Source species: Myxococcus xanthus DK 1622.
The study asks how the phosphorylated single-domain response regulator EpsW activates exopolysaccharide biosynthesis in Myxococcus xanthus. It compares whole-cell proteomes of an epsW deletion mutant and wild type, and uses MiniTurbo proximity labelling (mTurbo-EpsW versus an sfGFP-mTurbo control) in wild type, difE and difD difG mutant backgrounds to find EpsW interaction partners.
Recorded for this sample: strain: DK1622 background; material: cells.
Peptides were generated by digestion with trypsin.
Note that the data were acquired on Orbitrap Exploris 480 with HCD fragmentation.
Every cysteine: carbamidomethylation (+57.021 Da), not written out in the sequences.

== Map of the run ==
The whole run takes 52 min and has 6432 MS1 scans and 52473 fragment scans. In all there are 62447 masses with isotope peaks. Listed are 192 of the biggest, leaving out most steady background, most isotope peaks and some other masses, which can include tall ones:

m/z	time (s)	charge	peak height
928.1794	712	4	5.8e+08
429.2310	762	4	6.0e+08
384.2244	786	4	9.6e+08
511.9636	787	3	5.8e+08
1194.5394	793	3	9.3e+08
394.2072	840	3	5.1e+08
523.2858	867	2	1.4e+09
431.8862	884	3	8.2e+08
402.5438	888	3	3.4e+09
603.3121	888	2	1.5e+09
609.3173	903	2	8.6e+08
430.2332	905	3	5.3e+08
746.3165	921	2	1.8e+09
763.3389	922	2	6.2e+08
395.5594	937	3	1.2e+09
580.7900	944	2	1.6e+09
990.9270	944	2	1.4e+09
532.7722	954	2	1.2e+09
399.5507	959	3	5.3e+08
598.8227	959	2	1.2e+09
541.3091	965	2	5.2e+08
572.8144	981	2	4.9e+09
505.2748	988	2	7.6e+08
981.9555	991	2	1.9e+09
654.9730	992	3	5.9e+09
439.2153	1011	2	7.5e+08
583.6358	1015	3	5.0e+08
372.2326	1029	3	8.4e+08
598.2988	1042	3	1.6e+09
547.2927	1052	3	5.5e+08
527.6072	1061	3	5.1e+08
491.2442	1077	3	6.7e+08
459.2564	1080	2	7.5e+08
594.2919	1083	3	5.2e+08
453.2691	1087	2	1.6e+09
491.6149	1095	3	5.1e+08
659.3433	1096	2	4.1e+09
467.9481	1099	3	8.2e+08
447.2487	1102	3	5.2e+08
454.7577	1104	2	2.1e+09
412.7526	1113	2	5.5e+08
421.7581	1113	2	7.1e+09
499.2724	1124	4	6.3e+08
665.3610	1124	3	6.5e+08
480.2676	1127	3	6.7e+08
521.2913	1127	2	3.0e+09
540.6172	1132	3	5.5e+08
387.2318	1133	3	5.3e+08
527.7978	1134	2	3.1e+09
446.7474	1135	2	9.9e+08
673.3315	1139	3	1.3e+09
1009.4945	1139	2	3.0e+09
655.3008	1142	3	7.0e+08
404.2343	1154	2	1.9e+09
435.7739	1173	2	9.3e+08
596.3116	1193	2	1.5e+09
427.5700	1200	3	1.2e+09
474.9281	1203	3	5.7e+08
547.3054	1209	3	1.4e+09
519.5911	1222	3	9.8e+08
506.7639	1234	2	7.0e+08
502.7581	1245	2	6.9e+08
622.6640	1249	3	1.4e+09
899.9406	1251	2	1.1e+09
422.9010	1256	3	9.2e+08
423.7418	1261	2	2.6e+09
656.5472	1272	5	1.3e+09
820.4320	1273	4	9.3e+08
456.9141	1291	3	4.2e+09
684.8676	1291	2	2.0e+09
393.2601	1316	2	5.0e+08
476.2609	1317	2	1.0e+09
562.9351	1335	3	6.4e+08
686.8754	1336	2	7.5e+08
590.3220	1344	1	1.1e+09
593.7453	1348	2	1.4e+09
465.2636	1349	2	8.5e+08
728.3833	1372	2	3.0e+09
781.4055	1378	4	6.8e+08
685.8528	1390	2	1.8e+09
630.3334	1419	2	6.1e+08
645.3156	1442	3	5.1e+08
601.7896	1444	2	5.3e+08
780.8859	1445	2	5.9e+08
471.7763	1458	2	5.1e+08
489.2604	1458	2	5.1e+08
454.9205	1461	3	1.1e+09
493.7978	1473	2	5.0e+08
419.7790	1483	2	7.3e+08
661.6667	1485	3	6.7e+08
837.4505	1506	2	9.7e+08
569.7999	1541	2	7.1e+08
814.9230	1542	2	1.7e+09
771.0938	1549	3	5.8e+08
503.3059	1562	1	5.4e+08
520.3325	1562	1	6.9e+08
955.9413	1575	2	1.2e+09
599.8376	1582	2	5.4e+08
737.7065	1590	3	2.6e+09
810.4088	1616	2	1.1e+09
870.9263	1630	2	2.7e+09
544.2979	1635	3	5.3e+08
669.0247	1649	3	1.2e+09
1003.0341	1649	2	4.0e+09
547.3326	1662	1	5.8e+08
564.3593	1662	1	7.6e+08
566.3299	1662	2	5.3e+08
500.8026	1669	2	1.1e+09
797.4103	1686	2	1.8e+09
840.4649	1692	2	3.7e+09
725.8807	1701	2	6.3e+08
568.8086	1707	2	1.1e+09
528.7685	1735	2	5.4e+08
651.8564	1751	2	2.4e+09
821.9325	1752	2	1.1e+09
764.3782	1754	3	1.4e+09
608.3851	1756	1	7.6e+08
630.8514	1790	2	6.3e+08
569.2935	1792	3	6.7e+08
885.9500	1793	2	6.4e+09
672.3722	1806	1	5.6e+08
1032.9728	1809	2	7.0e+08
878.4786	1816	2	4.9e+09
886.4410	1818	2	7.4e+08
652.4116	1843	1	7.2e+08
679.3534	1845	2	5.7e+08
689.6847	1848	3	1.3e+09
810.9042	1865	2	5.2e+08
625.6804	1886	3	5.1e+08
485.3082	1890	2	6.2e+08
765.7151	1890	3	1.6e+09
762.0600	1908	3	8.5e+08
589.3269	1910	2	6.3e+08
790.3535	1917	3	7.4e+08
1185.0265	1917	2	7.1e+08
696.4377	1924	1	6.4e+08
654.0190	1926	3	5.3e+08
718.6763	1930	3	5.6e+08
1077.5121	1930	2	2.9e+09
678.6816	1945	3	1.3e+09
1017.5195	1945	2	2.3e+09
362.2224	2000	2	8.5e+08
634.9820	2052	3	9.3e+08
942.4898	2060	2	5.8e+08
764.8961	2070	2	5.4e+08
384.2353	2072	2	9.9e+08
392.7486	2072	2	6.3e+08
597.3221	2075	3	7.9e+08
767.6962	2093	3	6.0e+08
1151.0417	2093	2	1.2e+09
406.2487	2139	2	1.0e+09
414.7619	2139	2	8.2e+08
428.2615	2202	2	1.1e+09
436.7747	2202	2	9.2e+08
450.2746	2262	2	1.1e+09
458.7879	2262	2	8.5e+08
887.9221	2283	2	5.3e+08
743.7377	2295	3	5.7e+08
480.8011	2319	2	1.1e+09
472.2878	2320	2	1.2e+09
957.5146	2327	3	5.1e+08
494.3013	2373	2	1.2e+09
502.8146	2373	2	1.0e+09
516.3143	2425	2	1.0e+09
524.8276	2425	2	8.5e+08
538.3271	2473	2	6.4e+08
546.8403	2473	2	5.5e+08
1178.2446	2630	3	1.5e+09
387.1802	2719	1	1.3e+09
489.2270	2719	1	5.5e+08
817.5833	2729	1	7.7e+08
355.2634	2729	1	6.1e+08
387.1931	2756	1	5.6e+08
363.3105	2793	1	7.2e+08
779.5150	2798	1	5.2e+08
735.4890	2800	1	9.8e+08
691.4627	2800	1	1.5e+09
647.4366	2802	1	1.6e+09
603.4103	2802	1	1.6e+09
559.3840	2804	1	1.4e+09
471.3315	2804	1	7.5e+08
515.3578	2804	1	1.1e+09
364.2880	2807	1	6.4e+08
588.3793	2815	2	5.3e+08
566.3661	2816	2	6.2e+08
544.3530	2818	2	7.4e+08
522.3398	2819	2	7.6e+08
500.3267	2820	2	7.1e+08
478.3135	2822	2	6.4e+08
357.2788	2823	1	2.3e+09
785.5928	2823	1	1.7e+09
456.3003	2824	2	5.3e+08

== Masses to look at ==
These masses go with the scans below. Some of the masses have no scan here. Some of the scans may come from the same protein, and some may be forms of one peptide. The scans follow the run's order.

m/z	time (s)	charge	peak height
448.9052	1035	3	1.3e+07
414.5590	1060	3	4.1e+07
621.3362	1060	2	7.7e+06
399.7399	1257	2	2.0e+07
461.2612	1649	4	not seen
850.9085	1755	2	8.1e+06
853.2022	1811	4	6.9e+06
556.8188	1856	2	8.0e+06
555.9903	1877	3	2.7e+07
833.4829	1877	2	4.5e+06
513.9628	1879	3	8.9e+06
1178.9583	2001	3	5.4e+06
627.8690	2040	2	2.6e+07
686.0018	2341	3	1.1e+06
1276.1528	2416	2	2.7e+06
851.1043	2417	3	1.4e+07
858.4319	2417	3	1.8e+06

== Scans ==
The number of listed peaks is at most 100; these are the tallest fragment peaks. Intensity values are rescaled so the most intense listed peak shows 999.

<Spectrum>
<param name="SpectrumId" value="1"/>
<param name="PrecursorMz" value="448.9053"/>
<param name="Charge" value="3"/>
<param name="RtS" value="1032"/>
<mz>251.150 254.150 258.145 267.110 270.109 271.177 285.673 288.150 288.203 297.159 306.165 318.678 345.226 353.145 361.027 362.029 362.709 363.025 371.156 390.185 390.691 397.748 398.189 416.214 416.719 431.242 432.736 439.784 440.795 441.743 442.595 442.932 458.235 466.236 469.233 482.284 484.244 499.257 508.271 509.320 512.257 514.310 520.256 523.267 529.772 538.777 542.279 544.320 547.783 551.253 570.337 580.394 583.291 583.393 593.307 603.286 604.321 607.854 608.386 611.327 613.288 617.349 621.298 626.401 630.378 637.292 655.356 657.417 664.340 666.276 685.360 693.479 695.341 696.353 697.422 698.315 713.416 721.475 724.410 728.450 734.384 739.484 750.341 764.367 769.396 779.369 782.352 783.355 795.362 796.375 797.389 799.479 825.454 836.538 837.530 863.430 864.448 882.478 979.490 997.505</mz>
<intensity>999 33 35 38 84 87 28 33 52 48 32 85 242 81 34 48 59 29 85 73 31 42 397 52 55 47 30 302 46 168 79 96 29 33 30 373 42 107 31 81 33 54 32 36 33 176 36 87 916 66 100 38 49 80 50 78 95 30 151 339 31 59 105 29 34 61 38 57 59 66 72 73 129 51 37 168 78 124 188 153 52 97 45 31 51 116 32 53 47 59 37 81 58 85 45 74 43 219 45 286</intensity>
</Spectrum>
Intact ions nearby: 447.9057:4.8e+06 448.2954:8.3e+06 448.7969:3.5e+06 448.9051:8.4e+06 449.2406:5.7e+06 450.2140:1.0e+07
Annotation: 345.226 [y3 +LGR], 482.284 [y4 +H], 611.327 [y5 +E], 306.165 [y5^2+], 724.410 [y6 +L], 362.709 [y6^2+], 825.454 [y7 +T], 882.478 [y8 +G], 441.743 [y8^2+], 997.505 [y9 +D], 499.257 [y9^2+], 547.783 [y10^2+ +P], 604.321 [y11^2+ +L], 251.150 [b2 +HL], 520.256 [b5 +PDG], 621.298 [b6 +T], 734.384 [b7 +L], 863.430 [b8 +E], 297.159 [y5-H2O^2+], 432.736 [y8-H2O^2+], 979.490 [y9-H2O], 538.777 [y10-H2O^2+], 603.286 [b6-H2O], 593.307 [a6], 267.110 [int EH], 270.109 [int PDG], 371.156 [int PDGT], 484.244 [int PDGTL]
Best match: HLPDGTLEHLGR
P(correct): 98%
From: Non-ribosomal peptide synthase (MXAN_4598, Q1D3K7)

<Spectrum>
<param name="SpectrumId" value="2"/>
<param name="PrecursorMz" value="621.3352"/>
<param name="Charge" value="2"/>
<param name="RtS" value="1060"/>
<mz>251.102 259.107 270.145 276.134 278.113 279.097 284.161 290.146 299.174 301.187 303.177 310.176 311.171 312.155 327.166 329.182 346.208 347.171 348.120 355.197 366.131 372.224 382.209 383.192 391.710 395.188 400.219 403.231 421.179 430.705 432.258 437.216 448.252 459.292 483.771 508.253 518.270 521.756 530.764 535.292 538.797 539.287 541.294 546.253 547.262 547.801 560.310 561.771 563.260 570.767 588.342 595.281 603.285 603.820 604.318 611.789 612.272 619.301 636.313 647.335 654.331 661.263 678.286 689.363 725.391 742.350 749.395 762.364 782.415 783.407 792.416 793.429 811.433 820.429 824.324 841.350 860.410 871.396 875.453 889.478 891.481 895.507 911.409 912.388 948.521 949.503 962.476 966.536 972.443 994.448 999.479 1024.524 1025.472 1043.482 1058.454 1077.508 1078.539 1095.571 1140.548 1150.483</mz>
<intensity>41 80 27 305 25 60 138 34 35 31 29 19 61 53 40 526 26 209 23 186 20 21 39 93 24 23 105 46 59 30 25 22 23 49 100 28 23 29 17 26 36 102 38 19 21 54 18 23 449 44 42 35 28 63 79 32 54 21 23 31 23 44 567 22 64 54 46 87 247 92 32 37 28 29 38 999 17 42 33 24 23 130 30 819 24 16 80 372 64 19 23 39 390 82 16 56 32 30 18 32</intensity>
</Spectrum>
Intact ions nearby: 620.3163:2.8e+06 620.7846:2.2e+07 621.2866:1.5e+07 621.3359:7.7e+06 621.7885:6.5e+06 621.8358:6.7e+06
Annotation: 346.208 [y3 +QAK], 459.292 [y4 +L], 588.342 [y5 +E], 725.391 [y6 +H], 782.415 [y7 +G], 391.710 [y7^2+], 895.507 [y8 +L], 448.252 [y8^2+], 966.536 [y9 +A], 483.771 [y9^2+], 547.801 [y10^2+ +Q], 276.134 [b2 +FQ], 347.171 [b3 +A], 654.331 [b6 +LGH], 1024.524 [b9 +ELQ], 1095.571 [b10 +A], 329.182 [y3-NH3], 948.521 [y9-H2O], 949.503 [y9-NH3], 538.797 [y10-H2O^2+], 259.107 [b2-NH3], 383.192 [b7-H2O^2+], 1078.539 [b10-NH3], 437.216 [int LGHE], 508.253 [int HELQ]
Best match: FQALGHELQAK
P(correct): 99%
From: Non-ribosomal peptide synthase (MXAN_4598, Q1D3K7)
Further peaks fit a co-eluting peptide: YDSLDEETIR [z=2] - 279.097 [b2], 366.131 [b3], 647.335 [y5], 762.364 [y6], 962.476 [y8], 1077.508 [y9]

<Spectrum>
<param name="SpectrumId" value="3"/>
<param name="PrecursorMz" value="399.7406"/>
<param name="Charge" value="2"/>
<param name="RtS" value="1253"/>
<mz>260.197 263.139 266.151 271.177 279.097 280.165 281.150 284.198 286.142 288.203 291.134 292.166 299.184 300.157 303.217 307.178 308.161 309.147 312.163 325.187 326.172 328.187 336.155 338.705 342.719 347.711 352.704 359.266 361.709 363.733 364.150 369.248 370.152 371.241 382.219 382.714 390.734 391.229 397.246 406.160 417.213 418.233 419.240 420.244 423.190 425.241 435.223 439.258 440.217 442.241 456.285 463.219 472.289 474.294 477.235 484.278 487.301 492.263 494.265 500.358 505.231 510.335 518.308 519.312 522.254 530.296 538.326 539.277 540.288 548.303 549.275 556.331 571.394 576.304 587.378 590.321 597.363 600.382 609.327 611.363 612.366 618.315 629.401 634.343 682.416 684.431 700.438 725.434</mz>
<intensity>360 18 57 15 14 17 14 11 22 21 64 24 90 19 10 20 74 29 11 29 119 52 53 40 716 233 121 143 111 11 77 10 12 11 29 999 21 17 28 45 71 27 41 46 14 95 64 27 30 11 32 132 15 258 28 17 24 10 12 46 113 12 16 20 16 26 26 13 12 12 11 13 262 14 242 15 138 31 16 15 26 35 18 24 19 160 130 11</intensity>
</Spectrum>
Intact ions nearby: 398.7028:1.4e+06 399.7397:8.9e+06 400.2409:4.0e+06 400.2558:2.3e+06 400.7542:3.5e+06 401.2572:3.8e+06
Annotation: 260.197 [y2 +LK], 359.266 [y3 +V], 474.294 [y4 +D], 587.378 [y5 +I], 684.431 [y6 +P], 342.719 [y6^2+], 325.187 [b3 +NPI], 440.217 [b4 +D], 456.285 [y4-H2O], 307.178 [b3-H2O], 308.161 [b3-NH3], 423.190 [b4-NH3], 522.254 [b5-NH3], 390.734 [parent-H2O^2+], 391.229 [parent-NH3^2+], 326.172 [int PID], 328.187 [int IDV], 425.241 [int PIDV], 538.326 [int PIDVL]
Best match: NPIDVLK
P(correct): 99%
From: Non-ribosomal peptide synthase (MXAN_4598, Q1D3K7)

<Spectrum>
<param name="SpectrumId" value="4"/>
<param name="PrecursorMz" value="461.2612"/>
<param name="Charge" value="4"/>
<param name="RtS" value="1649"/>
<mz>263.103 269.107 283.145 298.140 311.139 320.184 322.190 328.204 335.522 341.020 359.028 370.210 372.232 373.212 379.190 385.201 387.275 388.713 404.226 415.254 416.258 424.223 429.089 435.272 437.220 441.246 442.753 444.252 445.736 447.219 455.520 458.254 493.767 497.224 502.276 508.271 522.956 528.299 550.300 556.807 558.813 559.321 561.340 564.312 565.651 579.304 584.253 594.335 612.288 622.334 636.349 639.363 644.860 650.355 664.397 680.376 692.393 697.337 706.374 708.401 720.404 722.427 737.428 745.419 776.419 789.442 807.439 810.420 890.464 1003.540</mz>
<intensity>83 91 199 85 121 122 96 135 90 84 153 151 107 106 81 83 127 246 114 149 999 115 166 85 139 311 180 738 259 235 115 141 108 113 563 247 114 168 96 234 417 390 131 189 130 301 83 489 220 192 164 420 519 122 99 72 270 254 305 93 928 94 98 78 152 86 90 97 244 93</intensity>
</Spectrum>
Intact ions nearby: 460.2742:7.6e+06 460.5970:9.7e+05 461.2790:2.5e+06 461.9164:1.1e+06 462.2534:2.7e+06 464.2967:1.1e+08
Annotation: 387.275 [y3 +VLR], 639.363 [y5 +HD], 320.184 [y5^2+], 776.419 [y6 +H], 388.713 [y6^2+], 890.464 [y7 +N], 445.736 [y7^2+], 1003.540 [y8 +L], 502.276 [y8^2+], 558.813 [y9^2+ +L], 594.335 [y10^2+ +A], 644.860 [y11^2+ +T], 370.210 [b3 +LQQ], 441.246 [b4 +A], 622.334 [y5-NH3], 437.220 [y7-NH3^2+], 493.767 [y8-NH3^2+], 550.300 [y9-NH3^2+], 636.349 [y11-NH3^2+], 692.393 [y12-H2O^2+], 424.223 [b4-NH3], 708.401 [b7-H2O]
Best match: LQQALTALLNHHDVLR
P(correct): 90%
From: Non-ribosomal peptide synthase (MXAN_4598, Q1D3K7)

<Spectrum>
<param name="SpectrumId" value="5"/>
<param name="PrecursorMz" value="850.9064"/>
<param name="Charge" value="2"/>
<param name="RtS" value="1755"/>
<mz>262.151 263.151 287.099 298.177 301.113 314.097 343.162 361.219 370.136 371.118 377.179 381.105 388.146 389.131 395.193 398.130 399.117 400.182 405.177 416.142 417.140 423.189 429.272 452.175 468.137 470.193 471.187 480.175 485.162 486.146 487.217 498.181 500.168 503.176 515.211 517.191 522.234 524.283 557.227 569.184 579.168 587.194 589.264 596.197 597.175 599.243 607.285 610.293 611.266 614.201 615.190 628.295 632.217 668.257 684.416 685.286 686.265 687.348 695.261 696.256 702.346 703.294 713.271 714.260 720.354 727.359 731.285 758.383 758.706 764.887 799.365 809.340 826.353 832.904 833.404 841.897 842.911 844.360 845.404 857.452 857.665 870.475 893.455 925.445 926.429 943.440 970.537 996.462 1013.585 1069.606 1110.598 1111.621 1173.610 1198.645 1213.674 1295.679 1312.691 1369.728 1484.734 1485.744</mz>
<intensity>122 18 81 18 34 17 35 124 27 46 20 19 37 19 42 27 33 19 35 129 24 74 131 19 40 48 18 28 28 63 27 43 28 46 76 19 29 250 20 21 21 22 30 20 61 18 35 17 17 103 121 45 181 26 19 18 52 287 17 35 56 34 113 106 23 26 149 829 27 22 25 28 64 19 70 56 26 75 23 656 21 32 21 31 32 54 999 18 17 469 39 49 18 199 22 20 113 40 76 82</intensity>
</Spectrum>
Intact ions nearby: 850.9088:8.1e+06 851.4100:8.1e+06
Annotation: 262.151 [y2 +SR], 361.219 [y3 +V], 524.283 [y4 +Y], 687.348 [y5 +Y], 758.383 [y6 +A], 857.452 [y7 +V], 970.537 [y8 +L], 1069.606 [y9 +V], 1198.645 [y10 +E], 1312.691 [y11 +N], 1484.734 [y13 +N(deam)G], 389.131 [b4], 503.176 [b5 +N], 632.217 [b6 +E], 731.285 [b7 +V], 943.440 [b9 +LV], 314.097 [b3-H2O], 371.118 [b4-H2O], 485.162 [b5-H2O], 486.146 [b5-NH3], 614.201 [b6-H2O], 615.190 [b6-NH3], 713.271 [b7-H2O], 714.260 [b7-NH3], 826.353 [b8-H2O], 996.462 [b10-H2O], 703.294 [a7], 841.897 [parent-H2O^2+], 287.099 [int N(deam)GN], 301.113 [int GNE], 343.162 [int NEV], 388.146 [int TN(deam)GN], 400.182 [int GNEV], 416.142 [int N(deam)GNE], 1485.744 [y13 isotope]
Best match: DTN(deam)GNEVLVAYYVSR
P(correct): 98%
From: Non-ribosomal peptide synthase (MXAN_4598, Q1D3K7)

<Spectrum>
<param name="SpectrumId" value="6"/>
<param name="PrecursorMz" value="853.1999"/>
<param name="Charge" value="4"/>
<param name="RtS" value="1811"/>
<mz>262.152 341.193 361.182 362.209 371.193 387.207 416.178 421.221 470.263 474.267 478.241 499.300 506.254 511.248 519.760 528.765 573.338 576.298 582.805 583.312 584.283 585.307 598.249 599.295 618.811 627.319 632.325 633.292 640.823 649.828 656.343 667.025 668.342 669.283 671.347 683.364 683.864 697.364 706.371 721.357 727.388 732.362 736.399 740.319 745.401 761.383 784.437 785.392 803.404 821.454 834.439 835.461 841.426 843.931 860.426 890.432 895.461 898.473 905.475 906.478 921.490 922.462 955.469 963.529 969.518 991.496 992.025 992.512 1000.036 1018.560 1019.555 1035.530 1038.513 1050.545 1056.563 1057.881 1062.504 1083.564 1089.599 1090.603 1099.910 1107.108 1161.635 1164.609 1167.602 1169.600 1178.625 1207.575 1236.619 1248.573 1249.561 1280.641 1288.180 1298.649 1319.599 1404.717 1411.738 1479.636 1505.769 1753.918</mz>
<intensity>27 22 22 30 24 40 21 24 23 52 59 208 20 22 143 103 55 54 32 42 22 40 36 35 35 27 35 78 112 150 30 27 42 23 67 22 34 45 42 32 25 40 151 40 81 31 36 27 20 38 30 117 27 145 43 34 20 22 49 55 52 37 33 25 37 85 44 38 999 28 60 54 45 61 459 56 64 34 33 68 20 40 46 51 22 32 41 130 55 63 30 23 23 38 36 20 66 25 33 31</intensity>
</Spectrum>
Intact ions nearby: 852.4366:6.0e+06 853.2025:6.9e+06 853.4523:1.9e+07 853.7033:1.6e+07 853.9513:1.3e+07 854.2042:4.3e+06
Annotation: 361.182 [y3 +DAR], 474.267 [y4 +L], 573.338 [y5 +V], 736.399 [y6 +Y], 835.461 [y7 +V], 963.529 [y8 +Q], 1178.625 [y10 +NT], 1000.036 [y17^2+], 667.025 [y17^3+], 1056.563 [y18^2+ +L], 1107.108 [y19^2+ +T], 583.312 [b5], 898.473 [b8 +PFA], 969.518 [b9 +A], 1083.564 [b10 +N], 599.295 [b11^2+ +N], 1298.649 [b12 +T], 649.828 [b12^2+], 1411.738 [b13 +L], 706.371 [b13^2+], 1288.180 [b23^2+], 821.454 [y14-H2O^2+], 1280.641 [b12-H2O], 640.823 [b12-H2O^2+], 697.364 [b13-H2O^2+], 1164.609 [b21-H2O^2+], 341.193 [int PSR], 362.209 [int VYV]
Best match: LEPSRPFAANNTLPLERPIDNTQVYVLDAR
P(correct): 90%
From: Non-ribosomal peptide synthase (MXAN_4598, Q1D3K7)
Further peaks fit a co-eluting peptide: ALADVWEHLGDPVQR [z=2] - 371.193 [b4], 470.263 [b5], 499.300 [y4], 656.343 [b6], 671.347 [y6], 784.437 [y7], 921.490 [y8], 1035.530 [b9], 1207.575 [b11], 1236.619 [y10]

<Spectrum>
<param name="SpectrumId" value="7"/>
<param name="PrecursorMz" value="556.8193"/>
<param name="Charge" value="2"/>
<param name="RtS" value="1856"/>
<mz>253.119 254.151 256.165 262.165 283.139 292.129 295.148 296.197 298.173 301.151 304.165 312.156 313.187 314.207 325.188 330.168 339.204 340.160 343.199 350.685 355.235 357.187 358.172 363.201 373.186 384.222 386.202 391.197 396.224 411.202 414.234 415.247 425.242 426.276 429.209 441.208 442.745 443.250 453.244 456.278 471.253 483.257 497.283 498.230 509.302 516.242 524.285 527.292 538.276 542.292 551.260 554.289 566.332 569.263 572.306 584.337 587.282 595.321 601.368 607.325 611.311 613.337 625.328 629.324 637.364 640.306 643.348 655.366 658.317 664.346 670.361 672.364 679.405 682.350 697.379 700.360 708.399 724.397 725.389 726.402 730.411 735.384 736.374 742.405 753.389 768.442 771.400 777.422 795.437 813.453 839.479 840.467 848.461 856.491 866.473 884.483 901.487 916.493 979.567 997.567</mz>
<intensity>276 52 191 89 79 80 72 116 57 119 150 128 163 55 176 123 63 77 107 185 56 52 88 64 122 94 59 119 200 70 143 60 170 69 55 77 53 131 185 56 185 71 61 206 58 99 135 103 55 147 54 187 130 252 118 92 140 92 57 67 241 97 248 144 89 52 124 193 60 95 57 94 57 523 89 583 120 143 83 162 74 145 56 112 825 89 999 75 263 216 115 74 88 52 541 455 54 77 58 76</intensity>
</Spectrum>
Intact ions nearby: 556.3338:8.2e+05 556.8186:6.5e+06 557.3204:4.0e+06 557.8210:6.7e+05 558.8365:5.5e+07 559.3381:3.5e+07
Annotation: 256.165 [b3 +ALA], 343.199 [b4 +S], 414.234 [b5 +A], 471.253 [b6 +G], 572.306 [b7 +T], 643.348 [b8 +A], 700.360 [b9 +G], 771.400 [b10 +A], 884.483 [b11 +L], 997.567 [b12 +L], 325.188 [b4-H2O], 396.224 [b5-H2O], 453.244 [b6-H2O], 554.289 [b7-H2O], 625.328 [b8-H2O], 682.350 [b9-H2O], 753.389 [b10-H2O], 866.473 [b11-H2O], 979.567 [b12-H2O], 672.364 [a9], 856.491 [a11], 301.151 [int AGTA], 313.187 [int AGAL], 355.235 [int GALL]
Best match: ALASAGTAGALLP
P(correct): 99%
From: Non-ribosomal peptide synthase (MXAN_4598, Q1D3K7)

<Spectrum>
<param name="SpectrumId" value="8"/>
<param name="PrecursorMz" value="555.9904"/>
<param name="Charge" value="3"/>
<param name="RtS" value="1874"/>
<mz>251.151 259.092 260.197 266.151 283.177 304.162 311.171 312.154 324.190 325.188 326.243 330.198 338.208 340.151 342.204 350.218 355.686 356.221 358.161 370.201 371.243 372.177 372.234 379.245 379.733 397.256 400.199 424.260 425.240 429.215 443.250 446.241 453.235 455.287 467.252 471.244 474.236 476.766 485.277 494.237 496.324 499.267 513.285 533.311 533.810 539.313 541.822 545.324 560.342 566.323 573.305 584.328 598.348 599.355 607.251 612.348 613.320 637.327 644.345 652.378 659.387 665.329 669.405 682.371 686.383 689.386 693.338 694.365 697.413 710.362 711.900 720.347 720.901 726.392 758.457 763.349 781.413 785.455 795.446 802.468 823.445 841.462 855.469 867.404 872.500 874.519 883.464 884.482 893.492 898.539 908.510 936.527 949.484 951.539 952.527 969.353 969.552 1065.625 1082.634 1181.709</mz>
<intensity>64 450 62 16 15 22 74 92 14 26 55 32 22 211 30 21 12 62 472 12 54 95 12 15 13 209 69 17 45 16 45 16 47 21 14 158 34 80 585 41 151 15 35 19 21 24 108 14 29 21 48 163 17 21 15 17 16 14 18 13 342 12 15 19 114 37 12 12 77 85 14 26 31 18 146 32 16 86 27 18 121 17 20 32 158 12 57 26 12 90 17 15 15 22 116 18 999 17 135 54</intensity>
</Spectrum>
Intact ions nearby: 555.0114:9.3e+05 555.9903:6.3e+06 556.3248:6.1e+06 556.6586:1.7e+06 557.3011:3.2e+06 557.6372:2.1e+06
Annotation: 260.197 [y2 +LK], 397.256 [y3 +H], 496.324 [y4 +V], 659.387 [y5 +Y], 330.198 [y5^2+], 758.457 [y6 +V], 379.733 [y6^2+], 872.500 [y7 +N], 969.552 [y8 +P], 485.277 [y8^2+], 1082.634 [y9 +L], 541.822 [y9^2+], 1181.709 [y10 +V], 356.221 [b3 +LIE], 584.328 [b5 +EV], 697.413 [b6 +L], 908.510 [b8 +PN], 379.245 [y3-H2O], 855.469 [y7-NH3], 952.527 [y8-NH3], 476.766 [y8-NH3^2+], 533.311 [y9-NH3^2+], 338.208 [b3-H2O], 467.252 [b4-H2O], 566.323 [b5-H2O], 251.151 [int HL], 259.092 [int EE], 311.171 [int PNV], 324.190 [int EVL-H2O], 325.188 [int LPN], 340.151 [int EEV-H2O], 342.204 [int EVL], 350.218 [int VHL], 358.161 [int EEV], 372.177 [int IEE], 400.199 [int YVH], 471.244 [int IEEV], 474.236 [int PNVY], 499.267 [int VYVH], 513.285 [int YVHL], 573.305 [int PNVYV], 710.362 [int PNVYVH], 533.810 [y9-NH3^2+ isotope]
Best match: LIEEVLPNVYVHLK
P(correct): 99%
From: Non-ribosomal peptide synthase (MXAN_4598, Q1D3K7)
Further peaks fit a co-eluting peptide: VLLVSLDPVR [z=2] - 326.243 [b3], 371.243 [y3], 599.355 [y5], 686.383 [y6], 785.455 [y7], 898.539 [y8]

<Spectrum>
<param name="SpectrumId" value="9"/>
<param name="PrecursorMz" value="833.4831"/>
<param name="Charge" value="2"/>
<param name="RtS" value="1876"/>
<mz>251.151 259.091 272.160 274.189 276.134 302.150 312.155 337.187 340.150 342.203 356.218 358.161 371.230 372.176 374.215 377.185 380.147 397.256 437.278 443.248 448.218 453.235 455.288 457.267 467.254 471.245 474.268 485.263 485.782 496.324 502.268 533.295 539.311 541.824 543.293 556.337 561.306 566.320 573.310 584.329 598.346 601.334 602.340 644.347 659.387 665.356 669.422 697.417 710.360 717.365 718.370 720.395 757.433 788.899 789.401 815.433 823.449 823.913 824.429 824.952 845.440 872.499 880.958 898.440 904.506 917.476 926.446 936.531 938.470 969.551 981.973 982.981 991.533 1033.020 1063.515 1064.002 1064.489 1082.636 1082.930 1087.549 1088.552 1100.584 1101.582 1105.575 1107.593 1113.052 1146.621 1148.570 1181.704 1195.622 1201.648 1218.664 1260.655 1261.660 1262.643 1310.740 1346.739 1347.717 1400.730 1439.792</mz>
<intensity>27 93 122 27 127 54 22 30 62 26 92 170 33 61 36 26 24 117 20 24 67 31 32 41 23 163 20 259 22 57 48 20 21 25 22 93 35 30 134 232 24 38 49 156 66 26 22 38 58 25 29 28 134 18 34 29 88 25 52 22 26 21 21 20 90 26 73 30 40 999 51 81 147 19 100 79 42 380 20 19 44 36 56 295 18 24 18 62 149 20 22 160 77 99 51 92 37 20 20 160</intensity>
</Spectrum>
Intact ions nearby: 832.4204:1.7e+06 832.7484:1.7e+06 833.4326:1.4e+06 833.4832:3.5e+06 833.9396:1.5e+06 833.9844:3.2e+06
The same neutral mass as scan 8, at another charge and at about the same time. The peaks in common include scan 8's y3, y4, y5, y7, y8, y9, y9^2+ and y10.
Annotation: 397.256 [y3 +HLK], 496.324 [y4 +V], 659.387 [y5 +Y], 872.499 [y7 +NV], 969.551 [y8 +P], 1082.636 [y9 +L], 541.824 [y9^2+], 1181.704 [y10 +V], 1310.740 [y11 +E], 1439.792 [y12 +E], 720.395 [y12^2+], 356.218 [b3 +LIE], 485.263 [b4 +E], 584.329 [b5 +V], 697.417 [b6 +L], 467.254 [b4-H2O], 566.320 [b5-H2O], 457.267 [a4], 556.337 [a5], 669.422 [a6], 340.150 [int EEV-H2O], 342.203 [int EVL], 358.161 [int EEV], 372.176 [int IEE], 377.185 [int NVY], 471.245 [int IEEV], 710.360 [int PNVYVH]
Best match: LIEEVLPNVYVHLK
P(correct): 99%
From: Non-ribosomal peptide synthase (MXAN_4598, Q1D3K7)
Further peaks fit a co-eluting peptide: ATFQLNSFLAAQQAR [z=2] - 374.215 [y3], 448.218 [b4], 561.306 [b5], 573.310 [y5], 644.347 [y6], 757.433 [y7], 904.506 [y8], 991.533 [y9], 1105.575 [y10], 1218.664 [y11]

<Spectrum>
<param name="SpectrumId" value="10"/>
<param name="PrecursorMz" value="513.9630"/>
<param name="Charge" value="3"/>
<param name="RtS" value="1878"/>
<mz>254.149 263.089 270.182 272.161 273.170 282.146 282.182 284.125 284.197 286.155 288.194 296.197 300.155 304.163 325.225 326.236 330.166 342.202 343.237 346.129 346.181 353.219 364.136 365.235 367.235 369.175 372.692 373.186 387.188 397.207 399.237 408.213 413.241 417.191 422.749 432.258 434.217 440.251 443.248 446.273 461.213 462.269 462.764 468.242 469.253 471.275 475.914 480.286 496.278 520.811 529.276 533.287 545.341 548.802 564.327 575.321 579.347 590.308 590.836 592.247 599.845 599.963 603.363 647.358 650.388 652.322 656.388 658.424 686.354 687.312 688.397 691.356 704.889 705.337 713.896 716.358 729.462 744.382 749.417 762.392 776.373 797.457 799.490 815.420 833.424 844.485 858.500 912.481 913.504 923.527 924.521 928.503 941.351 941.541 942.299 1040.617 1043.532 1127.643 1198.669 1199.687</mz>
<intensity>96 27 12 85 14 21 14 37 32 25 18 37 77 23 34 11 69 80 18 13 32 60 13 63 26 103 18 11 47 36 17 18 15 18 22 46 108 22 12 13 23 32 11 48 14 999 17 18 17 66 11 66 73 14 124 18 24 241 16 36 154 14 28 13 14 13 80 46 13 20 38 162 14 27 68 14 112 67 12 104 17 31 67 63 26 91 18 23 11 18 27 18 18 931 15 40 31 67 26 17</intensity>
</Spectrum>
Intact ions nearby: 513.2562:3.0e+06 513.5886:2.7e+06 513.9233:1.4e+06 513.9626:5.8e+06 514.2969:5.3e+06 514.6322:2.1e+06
Annotation: 304.163 [y2 +ER], 432.258 [y3 +K], 545.341 [y4 +L], 273.170 [y4^2+], 658.424 [y5 +L], 729.462 [y6 +A], 365.235 [y6^2+], 844.485 [y7 +D], 422.749 [y7^2+], 941.541 [y8 +P], 471.275 [y8^2+], 1040.617 [y9 +V], 520.811 [y9^2+], 1127.643 [y10 +S], 564.327 [y10^2+], 1198.669 [y11 +A], 599.845 [y11^2+], 656.388 [y12^2+ +L], 713.896 [y13^2+ +D], 342.202 [b3 +IDL], 413.241 [b4 +A], 286.155 [y2-H2O], 923.527 [y8-H2O], 924.521 [y8-NH3], 462.269 [y8-H2O^2+], 462.764 [y8-NH3^2+], 590.836 [y11-H2O^2+], 704.889 [y13-H2O^2+], 254.149 [int LAS-H2O], 272.161 [int LAS], 284.125 [int PDA], 300.155 [int DLA], 387.188 [int DLAS], 397.207 [int PDAL]
Best match: IDLASVPDALLKER
P(correct): 99%
From: Non-ribosomal peptide synthase (MXAN_4598, Q1D3K7)

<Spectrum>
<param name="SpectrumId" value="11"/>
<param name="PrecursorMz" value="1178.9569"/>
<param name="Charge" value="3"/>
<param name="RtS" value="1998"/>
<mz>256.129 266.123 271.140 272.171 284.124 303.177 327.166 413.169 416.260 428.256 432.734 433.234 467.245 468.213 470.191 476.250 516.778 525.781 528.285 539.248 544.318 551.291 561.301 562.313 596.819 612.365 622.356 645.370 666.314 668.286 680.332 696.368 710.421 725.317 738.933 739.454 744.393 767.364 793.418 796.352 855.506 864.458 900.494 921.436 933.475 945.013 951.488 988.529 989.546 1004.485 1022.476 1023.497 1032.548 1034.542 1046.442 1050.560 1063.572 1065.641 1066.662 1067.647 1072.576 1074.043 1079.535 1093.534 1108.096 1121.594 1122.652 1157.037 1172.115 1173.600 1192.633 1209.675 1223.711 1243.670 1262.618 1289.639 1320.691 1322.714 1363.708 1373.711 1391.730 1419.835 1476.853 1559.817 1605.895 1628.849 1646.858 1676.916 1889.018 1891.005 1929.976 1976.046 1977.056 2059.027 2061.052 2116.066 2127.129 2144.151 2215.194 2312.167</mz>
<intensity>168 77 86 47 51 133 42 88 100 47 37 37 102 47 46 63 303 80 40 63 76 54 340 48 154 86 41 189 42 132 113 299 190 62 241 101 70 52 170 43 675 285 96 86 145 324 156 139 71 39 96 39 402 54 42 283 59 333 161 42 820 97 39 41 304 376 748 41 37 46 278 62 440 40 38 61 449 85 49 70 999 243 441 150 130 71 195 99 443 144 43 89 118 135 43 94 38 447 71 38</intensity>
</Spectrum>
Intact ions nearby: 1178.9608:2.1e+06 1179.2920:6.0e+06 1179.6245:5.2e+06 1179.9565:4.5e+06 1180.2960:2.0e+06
Annotation: 303.177 [y2 +QR], 416.260 [y3 +I], 544.318 [y4 +Q], 645.370 [y5 +T], 855.506 [y7 +PL], 428.256 [y7^2+], 1065.641 [y9 +PL], 1122.652 [y10 +G], 1223.711 [y11 +T], 612.365 [y11^2+], 1419.835 [y13 +PV], 710.421 [y13^2+], 1476.853 [y14 +G], 738.933 [y14^2+], 1605.895 [y15 +E], 1676.916 [y16 +A], 1889.018 [y18 +PD], 945.013 [y18^2+], 1976.046 [y19 +S], 988.529 [y19^2+], 2144.151 [y21 +PA], 1072.576 [y21^2+], 2215.194 [y22 +A], 1108.096 [y22^2+], 1172.115 [y23^2+ +Q], 266.123 [b2 +HQ], 551.291 [b5 +TIA], 680.332 [b6 +E], 793.418 [b7 +L], 864.458 [b8 +A], 432.734 [b8^2+], 951.488 [b9 +S], 476.250 [b9^2+], 1050.560 [b10 +V], 525.781 [b10^2+], 1121.594 [b11 +A], 561.301 [b11^2+], 1192.633 [b12 +A], 596.819 [b12^2+], 1320.691 [b13 +Q], 1391.730 [b14 +A], 696.368 [b14^2+], 1559.817 [b16 +PA], 1646.858 [b17 +S], 1929.976 [b20 +PDA], 2059.027 [b21 +E], 2312.167 [b24 +GPV], 2127.129 [y21-NH3], 1063.572 [y21-H2O^2+], 933.475 [b9-H2O], 467.245 [b9-H2O^2+], 1032.548 [b10-H2O], 516.778 [b10-H2O^2+], 1373.711 [b14-H2O], 1628.849 [b17-H2O], 256.129 [int PAS], 271.140 [int AAQ], 284.124 [int PDA], 327.166 [int APAS], 413.169 [int PDAE], 468.213 [int PASPD], 470.191 [int PDAEG], 539.248 [int PASPDA], 433.234 [b8^2+ isotope], 1977.056 [y19 isotope]
Best match: HQTIAELASVAAQAPASPDAEGPVTGPLPLTQIQR
P(correct): 99%
From: Non-ribosomal peptide synthase (MXAN_4598, Q1D3K7)

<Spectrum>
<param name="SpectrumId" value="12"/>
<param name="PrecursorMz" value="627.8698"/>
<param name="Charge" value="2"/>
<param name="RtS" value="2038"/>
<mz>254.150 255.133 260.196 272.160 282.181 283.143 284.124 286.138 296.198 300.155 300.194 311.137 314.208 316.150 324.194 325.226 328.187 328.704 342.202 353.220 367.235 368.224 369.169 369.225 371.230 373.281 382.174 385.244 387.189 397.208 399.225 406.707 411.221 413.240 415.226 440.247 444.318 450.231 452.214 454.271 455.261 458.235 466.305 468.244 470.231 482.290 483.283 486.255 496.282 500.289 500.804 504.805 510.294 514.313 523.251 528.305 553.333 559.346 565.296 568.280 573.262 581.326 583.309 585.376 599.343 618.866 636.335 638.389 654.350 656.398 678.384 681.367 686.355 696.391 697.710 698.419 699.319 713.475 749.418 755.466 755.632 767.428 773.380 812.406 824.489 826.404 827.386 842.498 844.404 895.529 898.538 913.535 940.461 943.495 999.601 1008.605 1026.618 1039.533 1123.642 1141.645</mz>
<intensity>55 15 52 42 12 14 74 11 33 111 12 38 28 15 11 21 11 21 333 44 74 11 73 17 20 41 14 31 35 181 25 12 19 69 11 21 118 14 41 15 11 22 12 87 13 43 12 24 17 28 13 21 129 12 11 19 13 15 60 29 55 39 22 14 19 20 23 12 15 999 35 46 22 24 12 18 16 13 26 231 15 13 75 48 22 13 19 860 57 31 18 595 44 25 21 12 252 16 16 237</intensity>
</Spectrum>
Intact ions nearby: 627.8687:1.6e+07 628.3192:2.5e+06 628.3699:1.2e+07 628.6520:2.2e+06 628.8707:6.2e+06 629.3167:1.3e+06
Relative to scan 10, the neutral mass is about 285.14 Da lighter. Recurring here: that scan's b3 and b4. Shifted by that mass: that scan's y4 to 260.196 (y2 here), y5 to 373.281 (y3 here), y6 to 444.318 (y4 here), y7 to 559.346 (y5 here), y8 to 656.398 (y6 here).
Annotation: 260.196 [y2 +LK], 373.281 [y3 +L], 444.318 [y4 +A], 559.346 [y5 +D], 656.398 [y6 +P], 328.704 [y6^2+], 755.466 [y7 +V], 842.498 [y8 +S], 913.535 [y9 +A], 1026.618 [y10 +L], 1141.645 [y11 +D], 342.202 [b3 +IDL], 413.240 [b4 +A], 599.343 [b6 +SV], 696.391 [b7 +P], 638.389 [y6-H2O], 824.489 [y8-H2O], 895.529 [y9-H2O], 1008.605 [y10-H2O], 504.805 [y10-H2O^2+], 1123.642 [y11-H2O], 324.194 [b3-H2O], 581.326 [b6-H2O], 678.384 [b7-H2O], 314.208 [a3], 385.244 [a4], 618.866 [parent-H2O^2+], 254.150 [int LAS-H2O], 272.160 [int LAS], 284.124 [int PDA], 300.155 [int DLA], 371.230 [int LASV], 387.189 [int DLAS], 397.208 [int PDAL], 510.294 [int PDALL]
Best match: IDLASVPDALLK
P(correct): 99%
From: Non-ribosomal peptide synthase (MXAN_4598, Q1D3K7)
Further peaks fit a co-eluting peptide: IPPEMLMQVASIDDPAR [z=3] - 458.235 [y4], 568.280 [b5], 573.262 [y5], 681.367 [b6], 773.380 [y7], 812.406 [b7], 940.461 [b8], 1039.533 [b9]

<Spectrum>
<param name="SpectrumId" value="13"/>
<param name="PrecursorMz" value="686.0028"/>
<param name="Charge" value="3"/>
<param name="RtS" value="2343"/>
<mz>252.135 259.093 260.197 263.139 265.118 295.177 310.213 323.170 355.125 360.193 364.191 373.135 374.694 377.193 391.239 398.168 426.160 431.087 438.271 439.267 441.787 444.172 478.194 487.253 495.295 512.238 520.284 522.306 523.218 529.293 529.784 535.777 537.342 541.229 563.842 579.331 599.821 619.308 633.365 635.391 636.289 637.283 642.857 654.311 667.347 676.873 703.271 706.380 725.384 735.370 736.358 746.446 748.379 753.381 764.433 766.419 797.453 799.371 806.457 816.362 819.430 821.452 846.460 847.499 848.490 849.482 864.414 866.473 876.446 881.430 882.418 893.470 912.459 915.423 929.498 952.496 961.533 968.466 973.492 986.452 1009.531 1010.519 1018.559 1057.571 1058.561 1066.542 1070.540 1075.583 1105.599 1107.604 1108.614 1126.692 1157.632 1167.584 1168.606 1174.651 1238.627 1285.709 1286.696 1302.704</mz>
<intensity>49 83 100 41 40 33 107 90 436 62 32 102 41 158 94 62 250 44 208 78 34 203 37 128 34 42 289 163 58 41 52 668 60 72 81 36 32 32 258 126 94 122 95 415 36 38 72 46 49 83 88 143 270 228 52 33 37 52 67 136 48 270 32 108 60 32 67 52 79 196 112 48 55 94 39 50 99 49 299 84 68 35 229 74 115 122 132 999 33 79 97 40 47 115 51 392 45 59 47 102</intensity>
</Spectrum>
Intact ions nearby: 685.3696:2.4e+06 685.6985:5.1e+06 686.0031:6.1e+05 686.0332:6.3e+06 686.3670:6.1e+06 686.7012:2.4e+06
Annotation: 520.284 [y4], 748.379 [y6 +PM], 374.694 [y6^2+], 819.430 [y7 +A], 876.446 [y8 +G], 973.492 [y9 +P], 487.253 [y9^2+], 1070.540 [y10 +P], 535.777 [y10^2+], 703.271 [b7], 816.362 [b8 +L], 915.423 [b9 +V], 986.452 [b10 +A], 252.135 [y4-NH3^2+], 968.466 [b10-H2O], 323.170 [int APPG]
Best match: N(deam)GSGWEALVAPPGAPMPFTR
P(correct): 85%
Next best: another sequence or form (prob. 15%)
From: Non-ribosomal peptide synthase (MXAN_4598, Q1D3K7)

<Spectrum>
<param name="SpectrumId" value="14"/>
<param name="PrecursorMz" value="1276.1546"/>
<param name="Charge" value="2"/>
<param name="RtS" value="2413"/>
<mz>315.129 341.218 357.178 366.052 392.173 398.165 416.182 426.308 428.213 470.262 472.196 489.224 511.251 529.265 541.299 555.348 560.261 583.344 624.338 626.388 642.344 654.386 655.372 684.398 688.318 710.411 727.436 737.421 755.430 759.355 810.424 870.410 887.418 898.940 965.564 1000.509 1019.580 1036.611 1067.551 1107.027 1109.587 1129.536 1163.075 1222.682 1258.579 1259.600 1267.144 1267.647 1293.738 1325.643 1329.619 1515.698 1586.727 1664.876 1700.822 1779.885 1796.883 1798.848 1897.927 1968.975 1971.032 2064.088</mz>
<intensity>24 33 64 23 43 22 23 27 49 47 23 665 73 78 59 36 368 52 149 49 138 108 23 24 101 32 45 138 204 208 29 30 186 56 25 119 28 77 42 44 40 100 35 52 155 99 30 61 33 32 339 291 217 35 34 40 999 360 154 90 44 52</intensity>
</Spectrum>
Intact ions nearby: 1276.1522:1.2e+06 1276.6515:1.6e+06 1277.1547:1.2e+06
Annotation: 392.173 [y3 +GCR], 489.224 [y4 +P], 560.261 [y5 +A], 688.318 [y6 +Q], 759.355 [y7 +A], 887.418 [y8 +Q], 1000.509 [y9 +L], 1129.536 [y10 +E], 1258.579 [y11 +E], 1329.619 [y12 +A], 1515.698 [y13 +W], 1586.727 [y14 +A], 1796.883 [y16 +PL], 898.940 [y16^2+], 1897.927 [y17 +T], 1968.975 [y18 +A], 1163.075 [y22^2+], 583.344 [b6], 654.386 [b7 +A], 755.430 [b8 +T], 965.564 [b10 +PL], 1036.611 [b11 +A], 1222.682 [b12 +W], 1293.738 [b13 +A], 1664.876 [b16 +EEL], 472.196 [y4-NH3], 737.421 [b8-H2O], 555.348 [a6], 626.388 [a7], 727.436 [a8], 1267.144 [parent-H2O^2+], 1267.647 [parent-NH3^2+], 315.129 [int GGEA], 341.218 [int ILGG], 357.178 [int LGGE]
Best match: LILGGEATPLAWAEELQAQAPGCR
P(correct): 99%
From: Non-ribosomal peptide synthase (MXAN_4598, Q1D3K7)

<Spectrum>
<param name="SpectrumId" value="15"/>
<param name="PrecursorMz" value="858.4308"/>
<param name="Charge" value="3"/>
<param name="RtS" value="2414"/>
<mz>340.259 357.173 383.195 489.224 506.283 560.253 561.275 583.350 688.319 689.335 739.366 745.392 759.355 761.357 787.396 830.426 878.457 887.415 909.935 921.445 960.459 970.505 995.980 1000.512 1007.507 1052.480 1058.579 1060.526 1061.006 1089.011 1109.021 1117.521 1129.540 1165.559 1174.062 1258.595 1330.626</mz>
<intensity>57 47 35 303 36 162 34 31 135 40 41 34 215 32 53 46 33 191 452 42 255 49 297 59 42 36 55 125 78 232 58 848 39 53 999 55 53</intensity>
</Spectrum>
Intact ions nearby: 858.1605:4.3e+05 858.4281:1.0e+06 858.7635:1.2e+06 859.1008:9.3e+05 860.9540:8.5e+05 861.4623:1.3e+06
Annotation: nothing assigned
Best match: unknown

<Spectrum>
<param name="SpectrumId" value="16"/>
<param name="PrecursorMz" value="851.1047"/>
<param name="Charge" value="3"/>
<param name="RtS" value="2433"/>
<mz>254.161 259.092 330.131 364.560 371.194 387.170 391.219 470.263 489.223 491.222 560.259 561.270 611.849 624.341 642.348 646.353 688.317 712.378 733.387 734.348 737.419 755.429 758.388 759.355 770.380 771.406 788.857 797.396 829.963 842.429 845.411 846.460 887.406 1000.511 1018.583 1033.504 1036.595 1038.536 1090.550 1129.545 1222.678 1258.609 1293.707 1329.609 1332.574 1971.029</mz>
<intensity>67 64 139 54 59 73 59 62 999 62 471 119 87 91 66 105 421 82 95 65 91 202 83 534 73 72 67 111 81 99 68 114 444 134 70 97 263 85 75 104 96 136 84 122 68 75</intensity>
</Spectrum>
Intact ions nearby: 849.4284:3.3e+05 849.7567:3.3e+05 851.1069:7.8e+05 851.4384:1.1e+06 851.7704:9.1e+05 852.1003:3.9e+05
The same neutral mass as scan 14, at another charge and at about the same time. Shared peaks include that scan's y4, y5, y6, y7, y8, y9, y10 and y12.
Annotation: 489.223 [y4], 560.259 [y5 +A], 688.317 [y6 +Q], 759.355 [y7 +A], 887.406 [y8 +Q], 1000.511 [y9 +L], 1129.545 [y10 +E], 1258.609 [y11 +E], 1329.609 [y12 +A], 755.429 [b8], 1036.595 [b11 +PLA], 1222.678 [b12 +W], 1293.707 [b13 +A], 737.419 [b8-H2O], 1018.583 [b11-H2O], 259.092 [int EE], 330.131 [int AEE], 371.194 [int ELQ]
Best match: LILGGEATPLAWAEELQAQAPGCR
P(correct): 90%
From: Non-ribosomal peptide synthase (MXAN_4598, Q1D3K7)

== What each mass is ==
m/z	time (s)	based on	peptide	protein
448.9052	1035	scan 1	HLPDGTLEHLGR	Non-ribosomal peptide synthase (Q1D3K7)
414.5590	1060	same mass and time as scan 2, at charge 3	FQALGHELQAK	Non-ribosomal peptide synthase (Q1D3K7)
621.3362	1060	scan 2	FQALGHELQAK	Non-ribosomal peptide synthase (Q1D3K7)
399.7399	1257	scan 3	NPIDVLK	Non-ribosomal peptide synthase (Q1D3K7)
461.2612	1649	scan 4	LQQALTALLNHHDVLR	Non-ribosomal peptide synthase (Q1D3K7)
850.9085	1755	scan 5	DTN(deam)GNEVLVAYYVSR	Non-ribosomal peptide synthase (Q1D3K7)
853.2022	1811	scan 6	LEPSRPFAANNTLPLERPIDNTQVYVLDAR	Non-ribosomal peptide synthase (Q1D3K7)
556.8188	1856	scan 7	ALASAGTAGALLP	Non-ribosomal peptide synthase (Q1D3K7)
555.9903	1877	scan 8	LIEEVLPNVYVHLK	Non-ribosomal peptide synthase (Q1D3K7)
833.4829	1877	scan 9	LIEEVLPNVYVHLK	Non-ribosomal peptide synthase (Q1D3K7)
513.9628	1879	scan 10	IDLASVPDALLKER	Non-ribosomal peptide synthase (Q1D3K7)
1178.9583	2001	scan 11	HQTIAELASVAAQAPASPDAEGPVTGPLPLTQIQR	Non-ribosomal peptide synthase (Q1D3K7)
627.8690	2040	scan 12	IDLASVPDALLK	Non-ribosomal peptide synthase (Q1D3K7)
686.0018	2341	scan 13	N(deam)GSGWEALVAPPGAPMPFTR	Non-ribosomal peptide synthase (Q1D3K7)
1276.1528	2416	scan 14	LILGGEATPLAWAEELQAQAPGCR	Non-ribosomal peptide synthase (Q1D3K7)
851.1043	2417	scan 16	LILGGEATPLAWAEELQAQAPGCR	Non-ribosomal peptide synthase (Q1D3K7)
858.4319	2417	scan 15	unlabelled	-

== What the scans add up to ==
- Scans 1, 2, 3, 4, 5, 6, 7, 8, 9, 10, 11, 12, 13, 14 and 16: 13 peptides of Non-ribosomal peptide synthase (MXAN_4598, Q1D3K7). These scans cover residues 690-696, 704-716, 720-743, 762-791, 847-858, 895-909, 925-938, 1029-1063, 1093-1108 and 1114-1158 of its 1515 residues.